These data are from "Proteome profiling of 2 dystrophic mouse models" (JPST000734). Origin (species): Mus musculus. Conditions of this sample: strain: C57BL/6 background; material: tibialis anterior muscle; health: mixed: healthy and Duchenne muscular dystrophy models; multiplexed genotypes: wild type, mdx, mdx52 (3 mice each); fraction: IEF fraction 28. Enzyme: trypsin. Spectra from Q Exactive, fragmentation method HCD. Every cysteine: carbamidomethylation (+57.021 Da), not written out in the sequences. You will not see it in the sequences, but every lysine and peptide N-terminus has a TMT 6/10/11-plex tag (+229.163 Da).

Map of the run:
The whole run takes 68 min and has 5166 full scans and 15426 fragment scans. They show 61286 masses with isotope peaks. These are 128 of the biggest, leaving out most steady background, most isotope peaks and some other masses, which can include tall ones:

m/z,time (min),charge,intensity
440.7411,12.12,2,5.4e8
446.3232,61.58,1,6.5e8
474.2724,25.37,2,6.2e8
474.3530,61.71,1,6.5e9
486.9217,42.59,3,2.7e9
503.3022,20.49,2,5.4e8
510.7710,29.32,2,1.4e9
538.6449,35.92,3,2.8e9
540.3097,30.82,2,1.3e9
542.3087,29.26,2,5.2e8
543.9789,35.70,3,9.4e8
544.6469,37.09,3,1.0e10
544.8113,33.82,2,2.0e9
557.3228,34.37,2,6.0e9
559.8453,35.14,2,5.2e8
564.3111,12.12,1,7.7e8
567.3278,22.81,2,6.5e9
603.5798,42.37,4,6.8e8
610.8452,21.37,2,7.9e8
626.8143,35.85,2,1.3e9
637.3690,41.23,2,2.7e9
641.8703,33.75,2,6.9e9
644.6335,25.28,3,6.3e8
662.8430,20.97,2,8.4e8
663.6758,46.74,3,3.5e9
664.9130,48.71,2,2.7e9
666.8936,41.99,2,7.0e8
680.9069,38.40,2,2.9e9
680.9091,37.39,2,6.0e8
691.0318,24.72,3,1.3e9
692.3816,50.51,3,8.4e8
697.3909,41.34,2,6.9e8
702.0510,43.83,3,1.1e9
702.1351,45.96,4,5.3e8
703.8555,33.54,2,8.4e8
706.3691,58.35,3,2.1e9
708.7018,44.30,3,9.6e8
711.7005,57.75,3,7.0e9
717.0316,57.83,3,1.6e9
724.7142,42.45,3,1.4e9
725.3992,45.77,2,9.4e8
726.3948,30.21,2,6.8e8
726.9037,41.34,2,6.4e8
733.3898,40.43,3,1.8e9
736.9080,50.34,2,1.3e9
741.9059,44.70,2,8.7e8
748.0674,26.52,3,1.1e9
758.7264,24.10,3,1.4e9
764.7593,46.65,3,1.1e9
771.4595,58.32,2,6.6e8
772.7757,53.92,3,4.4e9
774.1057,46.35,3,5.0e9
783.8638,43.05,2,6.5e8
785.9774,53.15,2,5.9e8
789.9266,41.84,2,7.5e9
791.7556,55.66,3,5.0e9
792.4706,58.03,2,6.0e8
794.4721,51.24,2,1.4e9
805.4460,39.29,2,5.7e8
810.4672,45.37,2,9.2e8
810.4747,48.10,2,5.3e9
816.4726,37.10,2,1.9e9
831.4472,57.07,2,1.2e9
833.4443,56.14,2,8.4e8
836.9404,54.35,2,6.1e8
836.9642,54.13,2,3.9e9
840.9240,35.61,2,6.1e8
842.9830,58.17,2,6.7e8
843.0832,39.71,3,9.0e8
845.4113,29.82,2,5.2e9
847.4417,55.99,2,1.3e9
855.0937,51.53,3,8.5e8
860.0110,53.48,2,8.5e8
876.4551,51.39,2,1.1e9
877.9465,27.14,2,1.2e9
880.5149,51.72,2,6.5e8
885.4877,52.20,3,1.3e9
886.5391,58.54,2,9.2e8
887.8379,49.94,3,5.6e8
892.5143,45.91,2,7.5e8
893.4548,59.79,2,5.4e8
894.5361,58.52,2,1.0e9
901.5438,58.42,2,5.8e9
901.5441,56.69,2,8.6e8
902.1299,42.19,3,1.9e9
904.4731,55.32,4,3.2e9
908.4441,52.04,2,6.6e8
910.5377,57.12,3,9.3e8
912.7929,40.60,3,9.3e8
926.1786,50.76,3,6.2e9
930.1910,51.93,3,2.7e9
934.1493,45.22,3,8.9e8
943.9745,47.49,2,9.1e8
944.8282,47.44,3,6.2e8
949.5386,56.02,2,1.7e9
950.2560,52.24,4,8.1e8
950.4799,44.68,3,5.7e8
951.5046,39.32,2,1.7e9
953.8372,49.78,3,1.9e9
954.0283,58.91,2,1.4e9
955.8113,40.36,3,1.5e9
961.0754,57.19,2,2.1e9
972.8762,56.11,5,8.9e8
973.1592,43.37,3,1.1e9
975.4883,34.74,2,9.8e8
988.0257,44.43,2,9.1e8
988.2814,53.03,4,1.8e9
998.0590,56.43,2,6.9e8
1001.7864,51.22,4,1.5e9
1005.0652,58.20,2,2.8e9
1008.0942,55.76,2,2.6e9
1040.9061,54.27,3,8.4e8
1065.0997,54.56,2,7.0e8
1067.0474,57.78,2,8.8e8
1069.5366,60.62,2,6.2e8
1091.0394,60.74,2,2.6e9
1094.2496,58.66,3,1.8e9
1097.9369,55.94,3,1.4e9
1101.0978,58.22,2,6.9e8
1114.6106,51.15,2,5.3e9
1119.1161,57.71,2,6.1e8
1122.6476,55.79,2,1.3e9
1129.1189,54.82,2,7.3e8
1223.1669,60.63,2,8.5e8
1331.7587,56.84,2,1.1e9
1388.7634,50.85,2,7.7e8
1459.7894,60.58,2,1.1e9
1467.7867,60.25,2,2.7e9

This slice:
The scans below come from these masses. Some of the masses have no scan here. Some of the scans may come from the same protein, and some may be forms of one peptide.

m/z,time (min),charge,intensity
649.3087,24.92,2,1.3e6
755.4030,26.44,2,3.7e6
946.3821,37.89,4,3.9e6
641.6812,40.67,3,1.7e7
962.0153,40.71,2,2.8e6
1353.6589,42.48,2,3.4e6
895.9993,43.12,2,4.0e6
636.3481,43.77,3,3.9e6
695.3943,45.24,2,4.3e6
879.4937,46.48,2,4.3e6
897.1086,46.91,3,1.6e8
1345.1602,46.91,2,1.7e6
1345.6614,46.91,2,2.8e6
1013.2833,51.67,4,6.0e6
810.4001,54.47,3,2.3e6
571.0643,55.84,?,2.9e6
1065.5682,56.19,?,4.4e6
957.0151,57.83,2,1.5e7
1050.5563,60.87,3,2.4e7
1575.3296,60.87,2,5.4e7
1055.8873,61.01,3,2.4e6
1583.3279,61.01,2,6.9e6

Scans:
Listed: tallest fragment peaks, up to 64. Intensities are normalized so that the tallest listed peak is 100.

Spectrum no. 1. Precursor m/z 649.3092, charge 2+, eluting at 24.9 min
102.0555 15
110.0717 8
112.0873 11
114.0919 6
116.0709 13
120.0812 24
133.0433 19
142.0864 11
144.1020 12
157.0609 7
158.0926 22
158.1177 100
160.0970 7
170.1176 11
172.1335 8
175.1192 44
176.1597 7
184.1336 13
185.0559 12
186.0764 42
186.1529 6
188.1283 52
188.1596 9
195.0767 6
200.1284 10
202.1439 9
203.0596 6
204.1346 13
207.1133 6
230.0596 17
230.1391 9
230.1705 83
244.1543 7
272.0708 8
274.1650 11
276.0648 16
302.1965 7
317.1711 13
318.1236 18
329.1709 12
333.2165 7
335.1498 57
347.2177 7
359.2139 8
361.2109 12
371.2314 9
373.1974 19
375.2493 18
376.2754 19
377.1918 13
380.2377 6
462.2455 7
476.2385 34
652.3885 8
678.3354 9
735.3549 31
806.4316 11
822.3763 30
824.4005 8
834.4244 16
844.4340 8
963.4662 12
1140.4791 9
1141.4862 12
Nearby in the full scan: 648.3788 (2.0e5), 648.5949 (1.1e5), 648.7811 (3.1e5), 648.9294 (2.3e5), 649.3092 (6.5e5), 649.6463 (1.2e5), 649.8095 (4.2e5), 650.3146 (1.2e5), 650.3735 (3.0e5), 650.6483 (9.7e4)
Interpreted peaks: 102.06 (imm. E), 112.09 (imm. R-NH3), 133.04 (imm. C(cam)), 158.09 (y1-NH3), 175.12 (y1), 230.17 (tag ion), 318.12 (y2-NH3), 333.22 (a1), 335.15 (y2), 361.21 (b1), 476.24 (b2), 678.34 (b4), 735.35 (b5), 806.43 (a6), 822.38 (y7), 834.42 (b6), 963.47 (b7)
What it could be:
- MDTTGVECR (0.99)
Source protein: Adenylate cyclase type 9 (Adcy9, P51830)

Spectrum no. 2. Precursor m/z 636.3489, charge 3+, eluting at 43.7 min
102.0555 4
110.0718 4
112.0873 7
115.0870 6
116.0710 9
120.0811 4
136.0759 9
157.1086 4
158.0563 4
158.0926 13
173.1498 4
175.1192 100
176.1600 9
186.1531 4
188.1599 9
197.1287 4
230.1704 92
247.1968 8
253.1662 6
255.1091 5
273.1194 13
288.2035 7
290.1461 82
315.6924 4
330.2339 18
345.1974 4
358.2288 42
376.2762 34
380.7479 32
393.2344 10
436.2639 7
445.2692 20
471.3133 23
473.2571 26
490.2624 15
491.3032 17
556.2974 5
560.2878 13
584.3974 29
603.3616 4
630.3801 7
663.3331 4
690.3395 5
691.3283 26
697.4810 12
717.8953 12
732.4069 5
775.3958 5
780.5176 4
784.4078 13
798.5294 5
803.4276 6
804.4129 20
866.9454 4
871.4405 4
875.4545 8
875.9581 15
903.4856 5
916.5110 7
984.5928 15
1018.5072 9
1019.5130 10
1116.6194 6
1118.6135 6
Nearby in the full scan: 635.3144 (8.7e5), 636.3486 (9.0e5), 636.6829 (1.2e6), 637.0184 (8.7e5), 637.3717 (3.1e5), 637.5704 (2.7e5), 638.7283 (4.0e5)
Interpreted peaks: 102.06 (imm. E), 112.09 (imm. R-NH3), 230.17 (tag ion), 315.69 (y3-NH3 2+), 330.23 (a1), 358.23 (b1), 376.28 (y1), 380.75 (y4 2+), 436.26 (y5-H2O 2+), 445.27 (y5 2+), 473.26 (b2), 491.30 (y2), 560.29 (b3), 630.38 (y3-NH3), 663.33 (a4), 691.33 (b4), 717.90 (y10 2+), 804.41 (b5), 903.49 (b6), 1018.51 (b7), 1019.51 (b7 M+1)
What it could be:
- QDSMLVDELRDK (0.99)
Source protein: Eosinophil peroxidase (Epx, P49290)

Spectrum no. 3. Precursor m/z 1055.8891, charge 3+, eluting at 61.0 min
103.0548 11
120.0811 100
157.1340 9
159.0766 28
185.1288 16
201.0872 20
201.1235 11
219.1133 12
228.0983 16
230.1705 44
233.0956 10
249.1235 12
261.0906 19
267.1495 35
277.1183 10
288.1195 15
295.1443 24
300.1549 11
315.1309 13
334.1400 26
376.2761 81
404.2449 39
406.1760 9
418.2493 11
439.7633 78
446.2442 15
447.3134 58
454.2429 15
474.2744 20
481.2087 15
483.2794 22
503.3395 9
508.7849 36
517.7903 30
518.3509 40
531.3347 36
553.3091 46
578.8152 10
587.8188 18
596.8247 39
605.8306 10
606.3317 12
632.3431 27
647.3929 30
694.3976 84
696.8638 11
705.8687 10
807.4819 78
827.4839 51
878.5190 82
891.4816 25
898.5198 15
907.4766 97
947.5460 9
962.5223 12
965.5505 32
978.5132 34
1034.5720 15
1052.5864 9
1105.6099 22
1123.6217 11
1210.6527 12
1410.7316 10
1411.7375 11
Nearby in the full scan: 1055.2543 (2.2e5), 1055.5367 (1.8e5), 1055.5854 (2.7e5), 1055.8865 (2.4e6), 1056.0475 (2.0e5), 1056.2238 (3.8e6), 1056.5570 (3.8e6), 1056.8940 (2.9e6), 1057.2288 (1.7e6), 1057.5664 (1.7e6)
Interpreted peaks: 120.08 (imm. F), 157.13 (LA-CO internal), 159.08 (AS internal), 185.13 (LA internal), 201.09 (AE internal), 201.12 (SL internal), 219.11 (FA internal), 230.17 (tag ion), 233.10 (PM(diox)-CO internal), 249.12 (EF-CO internal), 261.09 (PM(diox) internal), 267.15 (FF-CO internal), 277.12 (EF internal), 288.12 (SAE internal), 295.14 (FF internal), 300.15 (ADI internal), 334.14 (FAD internal), 376.28 (y1), 418.25 (b2), 447.31 (y2), 454.24 (y6 2+), 481.21 (FFAD internal), 503.34 (a3), 518.35 (y3), 531.33 (b3), 647.39 (y4), 694.40 (b4), 807.48 (b5), 878.52 (b6), 907.48 (y6), 947.55 (b7-H2O), 965.55 (b7), 978.51 (y7), 1034.57 (b8-H2O), 1052.59 (b8), 1105.61 (b9-H2O), 1123.62 (b9), 1210.65 (b10), 1410.73 (b12), 1411.74 (b12 M+1)
What it could be:
- TSLYLASSASAEFFADIALAPM(diox)EAAK (0.90)
Source protein: Solute carrier family 25 member 3 (Slc25a3, Q8VEM8)

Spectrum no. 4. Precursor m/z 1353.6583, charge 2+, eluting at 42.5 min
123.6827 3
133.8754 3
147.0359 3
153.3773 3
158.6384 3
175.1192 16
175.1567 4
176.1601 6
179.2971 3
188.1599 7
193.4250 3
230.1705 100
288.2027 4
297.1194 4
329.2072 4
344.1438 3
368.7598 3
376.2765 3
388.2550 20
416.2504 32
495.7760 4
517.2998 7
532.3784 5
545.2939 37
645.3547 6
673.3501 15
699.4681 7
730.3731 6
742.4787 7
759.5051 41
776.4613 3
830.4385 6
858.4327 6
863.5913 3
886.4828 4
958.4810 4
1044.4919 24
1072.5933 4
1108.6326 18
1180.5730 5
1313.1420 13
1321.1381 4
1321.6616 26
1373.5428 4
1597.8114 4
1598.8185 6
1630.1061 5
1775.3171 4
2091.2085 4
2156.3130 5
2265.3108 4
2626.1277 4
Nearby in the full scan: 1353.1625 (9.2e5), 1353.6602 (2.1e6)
Interpreted peaks: 175.12 (y1), 230.17 (tag ion), 388.26 (a1), 416.25 (b1), 517.30 (a2), 532.38 (y2), 545.29 (b2), 645.35 (a3), 673.35 (b3), 730.37 (b4), 742.48 (y4-NH3), 759.51 (y4), 830.44 (a5), 858.43 (b5), 1044.49 (b7), 1108.63 (y7), 1597.81 (y12-CH4SO), 1598.82 (y12-CH4SO M+1)
What it could be:
- WEQGQADYM(ox)GADSFDNIKR via the M+1 peak (0.99)
Source protein: Glycogenin-1 (Gyg1, Q9R062)

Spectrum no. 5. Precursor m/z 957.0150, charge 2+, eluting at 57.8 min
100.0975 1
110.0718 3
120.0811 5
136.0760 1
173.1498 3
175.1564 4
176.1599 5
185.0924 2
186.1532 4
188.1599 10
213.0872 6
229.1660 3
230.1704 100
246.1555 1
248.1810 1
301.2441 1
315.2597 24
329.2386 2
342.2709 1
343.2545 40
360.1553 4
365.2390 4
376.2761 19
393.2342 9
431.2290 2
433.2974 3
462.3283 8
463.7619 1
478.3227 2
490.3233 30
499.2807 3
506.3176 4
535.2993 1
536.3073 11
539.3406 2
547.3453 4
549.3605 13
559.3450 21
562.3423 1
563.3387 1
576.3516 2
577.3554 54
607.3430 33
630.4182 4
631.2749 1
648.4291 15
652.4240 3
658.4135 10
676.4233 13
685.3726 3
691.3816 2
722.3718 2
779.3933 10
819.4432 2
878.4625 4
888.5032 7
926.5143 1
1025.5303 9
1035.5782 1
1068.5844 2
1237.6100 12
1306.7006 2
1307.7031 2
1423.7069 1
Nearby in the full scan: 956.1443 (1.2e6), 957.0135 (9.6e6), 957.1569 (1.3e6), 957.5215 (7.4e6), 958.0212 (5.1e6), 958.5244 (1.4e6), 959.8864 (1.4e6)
Interpreted peaks: 120.08 (imm. F), 185.09 (PD-CO internal), 213.09 (PD internal), 230.17 (tag ion), 315.26 (a1), 343.25 (b1), 360.16 (PDF internal), 376.28 (y1), 431.23 (FSVP internal), 462.33 (a2), 490.32 (b2), 536.31 (y2), 549.36 (a3), 559.35 (b3-H2O), 577.36 (b3), 607.34 (y3), 631.27 (PDFVGD internal), 648.43 (a4), 658.41 (b4-H2O), 676.42 (b4), 722.37 (y4), 779.39 (y5), 878.46 (y6), 888.50 (b6), 1025.53 (y7), 1035.58 (b7), 1237.61 (y9), 1306.70 (b10), 1307.70 (b10 M+1), 1423.71 (y11)
What it could be:
- LFSVPDFVGDACK (0.99)
Source protein: Major vault protein (Mvp, Q9EQK5)

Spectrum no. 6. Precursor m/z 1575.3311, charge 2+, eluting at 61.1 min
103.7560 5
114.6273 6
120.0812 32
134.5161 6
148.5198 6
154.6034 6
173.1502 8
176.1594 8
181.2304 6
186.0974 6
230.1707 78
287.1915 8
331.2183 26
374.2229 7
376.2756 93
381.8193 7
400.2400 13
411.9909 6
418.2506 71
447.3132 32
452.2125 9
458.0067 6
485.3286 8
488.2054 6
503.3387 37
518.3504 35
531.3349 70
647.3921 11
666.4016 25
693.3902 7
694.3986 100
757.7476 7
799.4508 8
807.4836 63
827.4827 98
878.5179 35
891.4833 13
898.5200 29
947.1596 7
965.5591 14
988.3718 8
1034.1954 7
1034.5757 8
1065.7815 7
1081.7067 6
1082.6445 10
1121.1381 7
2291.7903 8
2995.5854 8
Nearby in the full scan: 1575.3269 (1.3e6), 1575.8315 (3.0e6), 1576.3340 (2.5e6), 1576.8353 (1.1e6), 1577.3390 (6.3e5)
Relative to scan 3, the neutral mass is about 16.00 Da lighter. Recurring here: scan 3's b4, b5, b6, b7, y1, y2, y3 and y4. Moved by the same mass: that scan's y6 to 891.48.
Interpreted peaks: 120.08 (imm. F), 230.17 (tag ion), 331.22 (b1), 376.28 (y1), 400.24 (b2-H2O), 418.25 (b2), 447.31 (y2), 503.34 (a3), 518.35 (y3), 531.33 (b3), 647.39 (y4), 666.40 (a4), 694.40 (b4), 807.48 (b5), 827.48 (y6-CH4SO), 878.52 (b6), 891.48 (y6), 898.52 (y7-CH4SO), 965.56 (b7), 1034.58 (b8-H2O), 1082.64 (y9-CH4SO)
What it could be:
- TSLYLASSASAEFFADIALAPM(ox)EAAK (0.90)
Source protein: Solute carrier family 25 member 3 (Slc25a3, Q8VEM8)

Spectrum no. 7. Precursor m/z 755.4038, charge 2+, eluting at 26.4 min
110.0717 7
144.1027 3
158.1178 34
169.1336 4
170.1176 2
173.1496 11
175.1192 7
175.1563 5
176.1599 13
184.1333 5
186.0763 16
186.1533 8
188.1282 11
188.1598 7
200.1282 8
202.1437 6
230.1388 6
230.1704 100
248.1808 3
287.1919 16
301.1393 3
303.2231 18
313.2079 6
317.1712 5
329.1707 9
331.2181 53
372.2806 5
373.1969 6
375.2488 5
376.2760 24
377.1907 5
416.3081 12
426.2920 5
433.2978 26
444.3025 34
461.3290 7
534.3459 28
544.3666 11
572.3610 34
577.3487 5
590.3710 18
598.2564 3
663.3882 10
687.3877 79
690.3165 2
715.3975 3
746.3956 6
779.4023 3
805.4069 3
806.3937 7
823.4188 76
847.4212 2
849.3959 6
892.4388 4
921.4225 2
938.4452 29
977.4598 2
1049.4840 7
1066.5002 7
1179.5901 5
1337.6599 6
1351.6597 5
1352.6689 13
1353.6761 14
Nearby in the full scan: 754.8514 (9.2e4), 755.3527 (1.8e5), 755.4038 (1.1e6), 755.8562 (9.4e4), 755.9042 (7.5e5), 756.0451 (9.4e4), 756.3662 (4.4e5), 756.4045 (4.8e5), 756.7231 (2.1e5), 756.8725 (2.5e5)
Interpreted peaks: 230.17 (tag ion), 303.22 (a1), 331.22 (b1), 376.28 (y1), 416.31 (a2), 426.29 (b2-H2O), 433.30 (y2), 444.30 (b2), 534.35 (y3), 544.37 (a3), 572.36 (b3), 663.39 (y4), 687.39 (b4), 746.40 (precursor-H2O 2+), 805.41 (y5-H2O), 806.39 (y5-NH3), 823.42 (y5), 847.42 (b5), 921.42 (y6-NH3), 938.45 (y6), 1049.48 (y7-NH3), 1066.50 (y7), 1179.59 (y8)
What it could be:
- TLQN(deam)CETGK (0.99)
Source protein: ADP-ribose glycohydrolase MACROD1 (Macrod1, Q922B1)

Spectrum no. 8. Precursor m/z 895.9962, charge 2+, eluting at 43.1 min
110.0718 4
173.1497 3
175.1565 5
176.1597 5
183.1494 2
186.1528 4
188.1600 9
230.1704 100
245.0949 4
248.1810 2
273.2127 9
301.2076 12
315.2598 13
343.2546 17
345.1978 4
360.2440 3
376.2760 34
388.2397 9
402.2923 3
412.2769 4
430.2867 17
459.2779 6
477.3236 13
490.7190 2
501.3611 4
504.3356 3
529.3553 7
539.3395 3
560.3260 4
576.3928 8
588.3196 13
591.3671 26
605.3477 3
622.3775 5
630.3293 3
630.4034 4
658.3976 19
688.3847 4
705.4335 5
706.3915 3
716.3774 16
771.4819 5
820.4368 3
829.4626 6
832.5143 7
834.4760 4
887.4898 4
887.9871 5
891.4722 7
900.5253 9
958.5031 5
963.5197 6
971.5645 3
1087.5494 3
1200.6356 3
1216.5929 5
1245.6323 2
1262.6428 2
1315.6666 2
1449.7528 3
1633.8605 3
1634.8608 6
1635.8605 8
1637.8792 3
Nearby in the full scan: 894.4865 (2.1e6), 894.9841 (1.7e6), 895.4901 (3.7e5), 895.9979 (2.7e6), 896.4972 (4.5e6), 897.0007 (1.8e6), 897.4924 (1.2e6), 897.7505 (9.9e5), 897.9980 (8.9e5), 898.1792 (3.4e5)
Interpreted peaks: 230.17 (tag ion), 315.26 (a1), 343.25 (b1), 376.28 (y1), 402.29 (a2), 412.28 (b2-H2O), 430.29 (b2), 501.36 (a3), 504.34 (y2), 529.36 (b3), 591.37 (y3), 630.40 (a4), 658.40 (b4), 688.38 (y4-H2O), 706.39 (y4), 771.48 (b5), 820.44 (y5), 887.49 (precursor-NH3 2+), 887.99 (precursor-NH3 2+ M+1), 891.47 (y6), 900.53 (b6), 971.56 (b7), 1200.64 (b9), 1262.64 (y9)
What it could be:
- LSVELEANDSQK (0.99)
Source protein: Protein EFR3 homolog A (Efr3a, Q8BG67)

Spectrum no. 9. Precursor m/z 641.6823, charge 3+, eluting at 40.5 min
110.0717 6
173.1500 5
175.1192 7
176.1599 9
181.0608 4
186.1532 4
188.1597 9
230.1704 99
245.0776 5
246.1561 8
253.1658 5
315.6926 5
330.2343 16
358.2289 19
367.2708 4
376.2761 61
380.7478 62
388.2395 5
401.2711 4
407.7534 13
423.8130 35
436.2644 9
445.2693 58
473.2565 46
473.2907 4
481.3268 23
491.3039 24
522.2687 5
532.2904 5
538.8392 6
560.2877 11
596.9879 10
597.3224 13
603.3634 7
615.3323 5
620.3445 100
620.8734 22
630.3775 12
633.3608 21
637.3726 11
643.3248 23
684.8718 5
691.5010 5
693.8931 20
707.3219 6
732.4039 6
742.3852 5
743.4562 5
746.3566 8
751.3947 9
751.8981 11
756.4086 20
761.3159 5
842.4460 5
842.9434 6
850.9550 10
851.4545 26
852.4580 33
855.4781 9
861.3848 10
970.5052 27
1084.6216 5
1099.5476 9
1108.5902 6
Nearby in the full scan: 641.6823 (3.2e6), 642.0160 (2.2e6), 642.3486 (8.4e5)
Against scan 2, the neutral mass is about 16.00 Da heavier. The peaks in common include that scan's b1, b2, b3, y1, y2, y4 2+ and y5 2+. Moved by the same mass: that scan's b4 to 707.32.
Interpreted peaks: 230.17 (tag ion), 246.16 (y2 2+), 315.69 (y3-NH3 2+), 330.23 (a1), 358.23 (b1), 376.28 (y1), 380.75 (y4 2+), 436.26 (y5-H2O 2+), 445.27 (y5 2+), 473.26 (b2), 473.29 (y2-H2O), 491.30 (y2), 532.29 (a3), 560.29 (b3), 620.34 (precursor-CH4SO 3+), 630.38 (y3-NH3), 643.32 (b4-CH4SO), 707.32 (b4), 743.46 (y4-NH3), 756.41 (b5-CH4SO), 855.48 (b6-CH4SO), 970.51 (b7-CH4SO), 1099.55 (b8-CH4SO)
What it could be:
- QDSM(ox)LVDELRDK (0.99)
Source protein: Eosinophil peroxidase (Epx, P49290)

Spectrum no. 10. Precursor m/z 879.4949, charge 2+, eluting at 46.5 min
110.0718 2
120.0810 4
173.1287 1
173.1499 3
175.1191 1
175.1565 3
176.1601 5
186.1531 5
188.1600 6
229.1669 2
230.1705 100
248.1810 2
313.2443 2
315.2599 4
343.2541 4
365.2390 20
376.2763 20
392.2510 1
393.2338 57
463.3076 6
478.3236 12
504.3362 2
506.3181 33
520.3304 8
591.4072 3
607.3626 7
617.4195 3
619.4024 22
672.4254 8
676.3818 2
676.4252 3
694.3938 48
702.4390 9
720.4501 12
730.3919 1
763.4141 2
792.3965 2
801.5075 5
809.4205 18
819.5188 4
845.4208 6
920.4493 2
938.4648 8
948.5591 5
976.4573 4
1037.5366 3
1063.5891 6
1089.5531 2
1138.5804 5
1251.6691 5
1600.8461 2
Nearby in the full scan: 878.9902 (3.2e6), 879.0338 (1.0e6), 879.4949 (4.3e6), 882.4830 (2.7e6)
Interpreted peaks: 110.07 (imm. H), 230.17 (tag ion), 376.28 (y1), 463.31 (y2), 520.33 (y3), 607.36 (y4), 676.38 (y5-H2O), 694.39 (y5), 792.40 (y6-NH3), 809.42 (y6), 920.45 (y7-NH3), 948.56 (b6), 1063.59 (b7)
What it could be:
- SRHPLQDSSGSK via the M+1 peak (0.99)
Source protein: Gene model 608, (NCBI) (Usf3, B2RUQ2)

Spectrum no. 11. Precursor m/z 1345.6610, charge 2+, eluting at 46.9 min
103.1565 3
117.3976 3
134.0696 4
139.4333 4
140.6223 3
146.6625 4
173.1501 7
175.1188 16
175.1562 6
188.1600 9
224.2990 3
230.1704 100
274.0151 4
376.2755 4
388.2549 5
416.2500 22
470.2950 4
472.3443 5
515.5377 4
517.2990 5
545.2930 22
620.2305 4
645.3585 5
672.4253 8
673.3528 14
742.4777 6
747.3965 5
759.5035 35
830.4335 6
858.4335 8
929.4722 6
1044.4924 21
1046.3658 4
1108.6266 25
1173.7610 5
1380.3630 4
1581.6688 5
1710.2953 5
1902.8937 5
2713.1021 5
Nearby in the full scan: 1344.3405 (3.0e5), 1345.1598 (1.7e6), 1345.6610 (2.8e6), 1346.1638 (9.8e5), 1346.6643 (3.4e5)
Interpreted peaks: 175.12 (y1), 230.17 (tag ion), 388.25 (a1), 416.25 (b1), 517.30 (a2), 545.29 (b2), 645.36 (a3), 673.35 (b3), 742.48 (y4-NH3), 759.50 (y4), 830.43 (a5), 858.43 (b5), 929.47 (b6), 1044.49 (b7), 1108.63 (y7), 1581.67 (b12)
What it could be:
- WEQGQADYMGADSFDNIKR via the M+1 peak (0.99)
Source protein: Glycogenin-1 (Gyg1, Q9R062)

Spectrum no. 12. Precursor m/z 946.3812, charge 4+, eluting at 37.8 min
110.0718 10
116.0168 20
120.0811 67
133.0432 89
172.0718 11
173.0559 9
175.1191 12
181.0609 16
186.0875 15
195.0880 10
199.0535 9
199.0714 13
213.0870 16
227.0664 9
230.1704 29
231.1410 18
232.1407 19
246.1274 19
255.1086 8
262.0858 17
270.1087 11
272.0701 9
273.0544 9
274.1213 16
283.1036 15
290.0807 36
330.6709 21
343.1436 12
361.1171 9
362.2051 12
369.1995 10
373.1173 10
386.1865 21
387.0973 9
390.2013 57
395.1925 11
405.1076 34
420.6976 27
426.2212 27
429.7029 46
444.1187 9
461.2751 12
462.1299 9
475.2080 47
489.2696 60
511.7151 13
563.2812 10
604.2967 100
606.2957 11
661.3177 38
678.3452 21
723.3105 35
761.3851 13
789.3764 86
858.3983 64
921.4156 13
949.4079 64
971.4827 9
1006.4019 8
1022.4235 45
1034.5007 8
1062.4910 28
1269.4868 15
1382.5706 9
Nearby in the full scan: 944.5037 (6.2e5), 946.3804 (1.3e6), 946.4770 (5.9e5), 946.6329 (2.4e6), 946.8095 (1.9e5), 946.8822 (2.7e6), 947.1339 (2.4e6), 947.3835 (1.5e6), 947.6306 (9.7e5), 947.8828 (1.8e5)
Interpreted peaks: 110.07 (imm. H), 120.08 (imm. F), 133.04 (imm. C(cam)), 173.06 (DG internal), 175.12 (y1), 186.09 (GQ internal), 195.09 (HG internal), 213.09 (PD internal), 230.17 (tag ion), 232.14 (y2), 246.13 (CI-CO internal), 262.09 (CE-CO internal), 270.11 (GPD internal), 272.07 (CE-H2O internal), 274.12 (CI internal), 290.08 (CE internal), 361.12 (CAE internal), 362.21 (a1), 369.20 (y3), 373.12 (PDC internal), 387.10 (CED-H2O internal), 390.20 (b1), 405.11 (CED internal), 426.22 (y4), 461.28 (a2), 462.13 (CEDG internal), 489.27 (b2), 511.72 (y9 2+), 563.28 (y5), 604.30 (b3), 661.32 (b4), 723.31 (y6), 761.39 (a5), 789.38 (b5), 921.42 (a6), 949.41 (b6), 1006.40 (y18 2+), 1022.42 (y9), 1034.50 (a7), 1062.49 (b7), 1269.49 (y11), 1382.57 (y12)
What it could be:
- CVDGQCICEDGFTGPDCAELSCPSDCHGHGR (0.99)
Source protein: Tenascin (Tnc, Q80YX1)

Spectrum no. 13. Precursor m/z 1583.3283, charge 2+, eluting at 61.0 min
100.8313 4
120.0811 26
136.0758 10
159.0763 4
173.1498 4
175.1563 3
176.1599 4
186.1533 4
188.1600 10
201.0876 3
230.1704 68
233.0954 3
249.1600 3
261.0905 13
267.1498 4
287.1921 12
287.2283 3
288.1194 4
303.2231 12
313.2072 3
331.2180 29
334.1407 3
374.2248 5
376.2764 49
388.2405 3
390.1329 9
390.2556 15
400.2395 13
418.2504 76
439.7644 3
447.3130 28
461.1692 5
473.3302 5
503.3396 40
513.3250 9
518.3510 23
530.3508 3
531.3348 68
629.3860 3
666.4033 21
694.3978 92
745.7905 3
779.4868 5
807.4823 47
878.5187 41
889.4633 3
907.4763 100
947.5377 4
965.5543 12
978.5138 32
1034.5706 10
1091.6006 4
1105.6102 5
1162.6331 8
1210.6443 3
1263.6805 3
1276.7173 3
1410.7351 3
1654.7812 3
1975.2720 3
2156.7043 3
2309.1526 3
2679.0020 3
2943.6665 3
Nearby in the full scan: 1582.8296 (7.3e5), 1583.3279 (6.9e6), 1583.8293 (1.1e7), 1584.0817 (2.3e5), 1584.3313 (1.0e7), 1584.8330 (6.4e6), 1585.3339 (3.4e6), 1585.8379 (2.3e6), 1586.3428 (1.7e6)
Relative to scan 6, the neutral mass is about 15.99 Da heavier. Recurring here: that scan's b3, b4, b5, b6, b7, y1, y2 and y3. Shifted by that mass: scan 6's y6 to 907.48.
Interpreted peaks: 120.08 (imm. F), 136.08 (imm. Y), 159.08 (AS internal), 201.09 (AE internal), 230.17 (tag ion), 233.10 (P(ox)M(ox)-CO internal), 261.09 (P(ox)M(ox) internal), 288.12 (SAE internal), 303.22 (a1), 331.22 (b1), 334.14 (FAD internal), 376.28 (y1), 390.13 (P(ox)M(ox)E internal), 390.26 (a2), 400.24 (b2-H2O), 418.25 (b2), 447.31 (y2), 461.17 (AP(ox)M(ox)E internal), 503.34 (a3), 513.33 (b3-H2O), 518.35 (y3), 531.33 (b3), 629.39 (y4-H2O), 666.40 (a4), 694.40 (b4), 779.49 (a5), 807.48 (b5), 878.52 (b6), 889.46 (y6-H2O), 907.48 (y6), 947.54 (b7-H2O), 965.55 (b7), 978.51 (y7), 1034.57 (b8-H2O), 1091.60 (y8), 1105.61 (b9-H2O), 1162.63 (y9), 1210.64 (b10), 1263.68 (b11-H2O), 1410.74 (b12)
What it could be:
- TSLYLASSASAEFFADIALAP(ox)M(ox)EAAK (0.75)
Source protein: Solute carrier family 25 member 3 (Slc25a3, Q8VEM8), if the peptide is right

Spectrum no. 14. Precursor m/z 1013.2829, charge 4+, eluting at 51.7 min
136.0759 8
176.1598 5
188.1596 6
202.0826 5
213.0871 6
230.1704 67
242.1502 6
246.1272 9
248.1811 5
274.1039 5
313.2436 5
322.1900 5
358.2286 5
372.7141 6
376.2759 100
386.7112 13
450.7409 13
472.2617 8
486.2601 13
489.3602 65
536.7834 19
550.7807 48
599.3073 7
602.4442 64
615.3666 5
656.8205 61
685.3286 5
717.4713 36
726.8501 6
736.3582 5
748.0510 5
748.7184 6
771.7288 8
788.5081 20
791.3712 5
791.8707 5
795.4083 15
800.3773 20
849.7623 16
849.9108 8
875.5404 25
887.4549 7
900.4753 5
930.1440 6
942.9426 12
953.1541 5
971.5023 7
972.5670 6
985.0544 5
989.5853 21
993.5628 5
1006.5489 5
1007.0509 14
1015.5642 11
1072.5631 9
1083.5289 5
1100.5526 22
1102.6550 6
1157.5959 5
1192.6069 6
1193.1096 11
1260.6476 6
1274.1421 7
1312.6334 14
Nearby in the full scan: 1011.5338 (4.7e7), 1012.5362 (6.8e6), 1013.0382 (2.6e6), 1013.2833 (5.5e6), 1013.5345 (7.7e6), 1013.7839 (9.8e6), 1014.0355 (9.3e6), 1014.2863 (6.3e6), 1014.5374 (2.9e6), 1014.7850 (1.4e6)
Interpreted peaks: 136.08 (imm. Y), 202.08 (NS internal), 213.09 (PD internal), 230.17 (tag ion), 242.15 (LQ internal), 274.10 (DGT internal), 322.19 (b3 2+), 358.23 (b1), 376.28 (y1), 386.71 (b4 2+), 450.74 (b5 2+), 486.26 (b6 2+), 489.36 (y2), 550.78 (b7 2+), 599.31 (b8 2+), 602.44 (y3), 615.37 (ADKA internal), 656.82 (b9 2+), 685.33 (b10 2+), 717.47 (y4), 726.85 (b11-H2O 2+), 748.05 (b16 3+), 771.73 (b17 3+), 788.51 (y5), 791.37 (b12-H2O 2+), 791.87 (b12-NH3 2+), 795.41 (b18 3+), 800.38 (b12 2+), 849.76 (b19 3+), 849.91 (b13 2+), 875.54 (y6), 887.45 (b20 3+), 900.48 (b5), 930.14 (b21 3+), 942.94 (b15 2+), 971.50 (b6), 989.59 (y7), 1072.56 (a7), 1083.53 (b7-NH3), 1100.55 (b7), 1192.61 (b18 2+), 1193.11 (b18 2+ M+1), 1274.14 (b19 2+), 1312.63 (b9)
What it could be:
- QREEQAEPDGTEVADKAAYLQCLNSADLLK (0.99)
Source protein: Myosin-8 (Myh8, P13542)

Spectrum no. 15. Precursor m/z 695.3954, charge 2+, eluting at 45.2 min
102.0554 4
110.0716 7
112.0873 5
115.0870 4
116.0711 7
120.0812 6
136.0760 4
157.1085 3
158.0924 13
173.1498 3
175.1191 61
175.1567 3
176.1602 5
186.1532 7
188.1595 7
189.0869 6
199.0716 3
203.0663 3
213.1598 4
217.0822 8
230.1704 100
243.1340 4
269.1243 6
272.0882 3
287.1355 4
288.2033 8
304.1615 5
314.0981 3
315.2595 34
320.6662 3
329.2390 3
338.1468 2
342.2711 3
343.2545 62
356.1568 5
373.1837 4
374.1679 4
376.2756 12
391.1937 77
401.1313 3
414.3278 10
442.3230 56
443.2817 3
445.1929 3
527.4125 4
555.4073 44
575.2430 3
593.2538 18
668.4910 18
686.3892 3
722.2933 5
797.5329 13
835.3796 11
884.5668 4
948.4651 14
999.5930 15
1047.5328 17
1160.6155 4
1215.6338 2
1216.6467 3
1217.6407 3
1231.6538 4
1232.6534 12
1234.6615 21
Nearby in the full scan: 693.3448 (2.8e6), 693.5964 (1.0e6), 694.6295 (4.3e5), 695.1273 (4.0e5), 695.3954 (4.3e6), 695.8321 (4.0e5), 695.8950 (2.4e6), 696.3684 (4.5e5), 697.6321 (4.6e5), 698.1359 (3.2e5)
Interpreted peaks: 102.06 (imm. E), 112.09 (imm. R-NH3), 157.11 (y1-H2O), 158.09 (y1-NH3), 175.12 (y1), 189.09 (ES-CO internal), 199.07 (ES-H2O internal), 203.07 (SD internal), 213.16 (VI internal), 217.08 (ES internal), 230.17 (tag ion), 243.13 (IE internal), 287.14 (y2-NH3), 304.16 (y2), 315.26 (a1), 343.25 (b1), 373.18 (y3-H2O), 374.17 (y3-NH3), 391.19 (y3), 414.33 (a2), 442.32 (b2), 445.19 (IESD internal), 527.41 (a3), 555.41 (b3), 575.24 (y5-H2O), 593.25 (y5), 668.49 (b4), 686.39 (precursor-H2O 2+), 722.29 (y6), 797.53 (b5), 835.38 (y7), 884.57 (b6), 948.47 (y8), 999.59 (b7), 1047.53 (y9)
What it could be:
- LVIIESDSER (0.75)

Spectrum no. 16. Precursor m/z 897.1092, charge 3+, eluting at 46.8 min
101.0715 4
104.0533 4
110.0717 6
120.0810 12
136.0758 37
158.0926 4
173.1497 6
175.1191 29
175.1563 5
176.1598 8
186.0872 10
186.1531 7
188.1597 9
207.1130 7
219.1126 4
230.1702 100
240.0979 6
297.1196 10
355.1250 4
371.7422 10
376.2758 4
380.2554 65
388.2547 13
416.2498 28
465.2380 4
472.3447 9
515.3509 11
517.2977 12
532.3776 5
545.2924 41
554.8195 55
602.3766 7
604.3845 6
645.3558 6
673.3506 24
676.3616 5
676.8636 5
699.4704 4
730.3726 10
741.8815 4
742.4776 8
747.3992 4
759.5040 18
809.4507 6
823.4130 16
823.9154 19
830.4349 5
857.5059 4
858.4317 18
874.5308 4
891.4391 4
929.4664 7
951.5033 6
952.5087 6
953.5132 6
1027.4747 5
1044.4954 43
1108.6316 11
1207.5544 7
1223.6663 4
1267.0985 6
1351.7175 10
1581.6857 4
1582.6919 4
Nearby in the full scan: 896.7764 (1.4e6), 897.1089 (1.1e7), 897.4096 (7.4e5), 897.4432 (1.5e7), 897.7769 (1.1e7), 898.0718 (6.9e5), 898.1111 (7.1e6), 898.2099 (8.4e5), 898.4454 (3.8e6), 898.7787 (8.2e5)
Interpreted peaks: 101.07 (imm. Q), 104.05 (imm. M), 120.08 (imm. F), 136.08 (imm. Y), 158.09 (y1-NH3), 175.12 (y1), 186.09 (QG internal), 230.17 (tag ion), 371.74 (y4-NH3 2+), 380.26 (y4 2+), 388.25 (a1), 416.25 (b1), 515.35 (y2-NH3), 517.30 (a2), 532.38 (y2), 545.29 (b2), 554.82 (y7 2+), 645.36 (a3), 673.35 (b3), 676.36 (y10 2+), 676.86 (y10 2+ M+1), 730.37 (b4), 741.88 (y11 2+), 742.48 (y4-NH3), 759.50 (y4), 823.41 (y12 2+), 823.92 (y12 2+ M+1), 830.43 (a5), 857.51 (y5-NH3), 858.43 (b5), 874.53 (y5), 891.44 (precursor-NH3 3+), 929.47 (b6), 1027.47 (b7-NH3), 1044.50 (b7), 1108.63 (y7), 1207.55 (b8), 1223.67 (y8), 1351.72 (y10), 1581.69 (b12), 1582.69 (b12 M+1)
What it could be:
- WEQGQADYMGADSFDNIKR (0.99)
Source protein: Glycogenin-1 (Gyg1, Q9R062)

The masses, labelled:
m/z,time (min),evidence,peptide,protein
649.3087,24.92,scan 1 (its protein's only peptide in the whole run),MDTTGVECR,Adcy9 (rests on one peptide)
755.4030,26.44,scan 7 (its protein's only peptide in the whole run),TLQN(deam)CETGK,Macrod1 (rests on one peptide)
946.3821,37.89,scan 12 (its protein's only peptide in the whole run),CVDGQCICEDGFTGPDCAELSCPSDCHGHGR,Tnc (rests on one peptide)
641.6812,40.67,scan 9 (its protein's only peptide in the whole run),QDSM(ox)LVDELRDK,Epx (rests on one peptide)
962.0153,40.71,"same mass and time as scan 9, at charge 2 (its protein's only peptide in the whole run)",QDSM(ox)LVDELRDK,Epx (rests on one peptide)
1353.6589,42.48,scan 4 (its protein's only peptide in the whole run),WEQGQADYM(ox)GADSFDNIKR via the M+1 peak,Gyg1 (rests on one peptide)
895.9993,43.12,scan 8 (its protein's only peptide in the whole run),LSVELEANDSQK,Efr3a (rests on one peptide)
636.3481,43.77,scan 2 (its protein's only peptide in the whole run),QDSMLVDELRDK,Epx (rests on one peptide)
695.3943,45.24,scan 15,LVIIESDSER (uncertain),-
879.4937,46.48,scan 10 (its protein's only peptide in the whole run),SRHPLQDSSGSK via the M+1 peak,Usf3 (rests on one peptide)
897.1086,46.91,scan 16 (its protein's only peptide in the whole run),WEQGQADYMGADSFDNIKR,Gyg1 (rests on one peptide)
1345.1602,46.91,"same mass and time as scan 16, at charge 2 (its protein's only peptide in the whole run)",WEQGQADYMGADSFDNIKR,Gyg1 (rests on one peptide)
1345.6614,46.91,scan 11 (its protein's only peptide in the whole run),WEQGQADYMGADSFDNIKR via the M+1 peak,Gyg1 (rests on one peptide)
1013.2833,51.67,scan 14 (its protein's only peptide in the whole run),QREEQAEPDGTEVADKAAYLQCLNSADLLK,Myh8 (rests on one peptide)
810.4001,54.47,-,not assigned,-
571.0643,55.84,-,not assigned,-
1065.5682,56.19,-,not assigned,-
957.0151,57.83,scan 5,LFSVPDFVGDACK,Mvp
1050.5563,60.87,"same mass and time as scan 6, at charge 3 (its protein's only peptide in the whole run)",TSLYLASSASAEFFADIALAPM(ox)EAAK,Slc25a3 (rests on one peptide)
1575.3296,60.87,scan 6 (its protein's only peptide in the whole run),TSLYLASSASAEFFADIALAPM(ox)EAAK,Slc25a3 (rests on one peptide)
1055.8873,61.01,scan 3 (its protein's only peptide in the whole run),TSLYLASSASAEFFADIALAPM(diox)EAAK,Slc25a3 (rests on one peptide)
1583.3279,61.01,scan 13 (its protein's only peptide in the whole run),TSLYLASSASAEFFADIALAP(ox)M(ox)EAAK (uncertain),"Slc25a3, if the peptide is right (rests on one peptide)"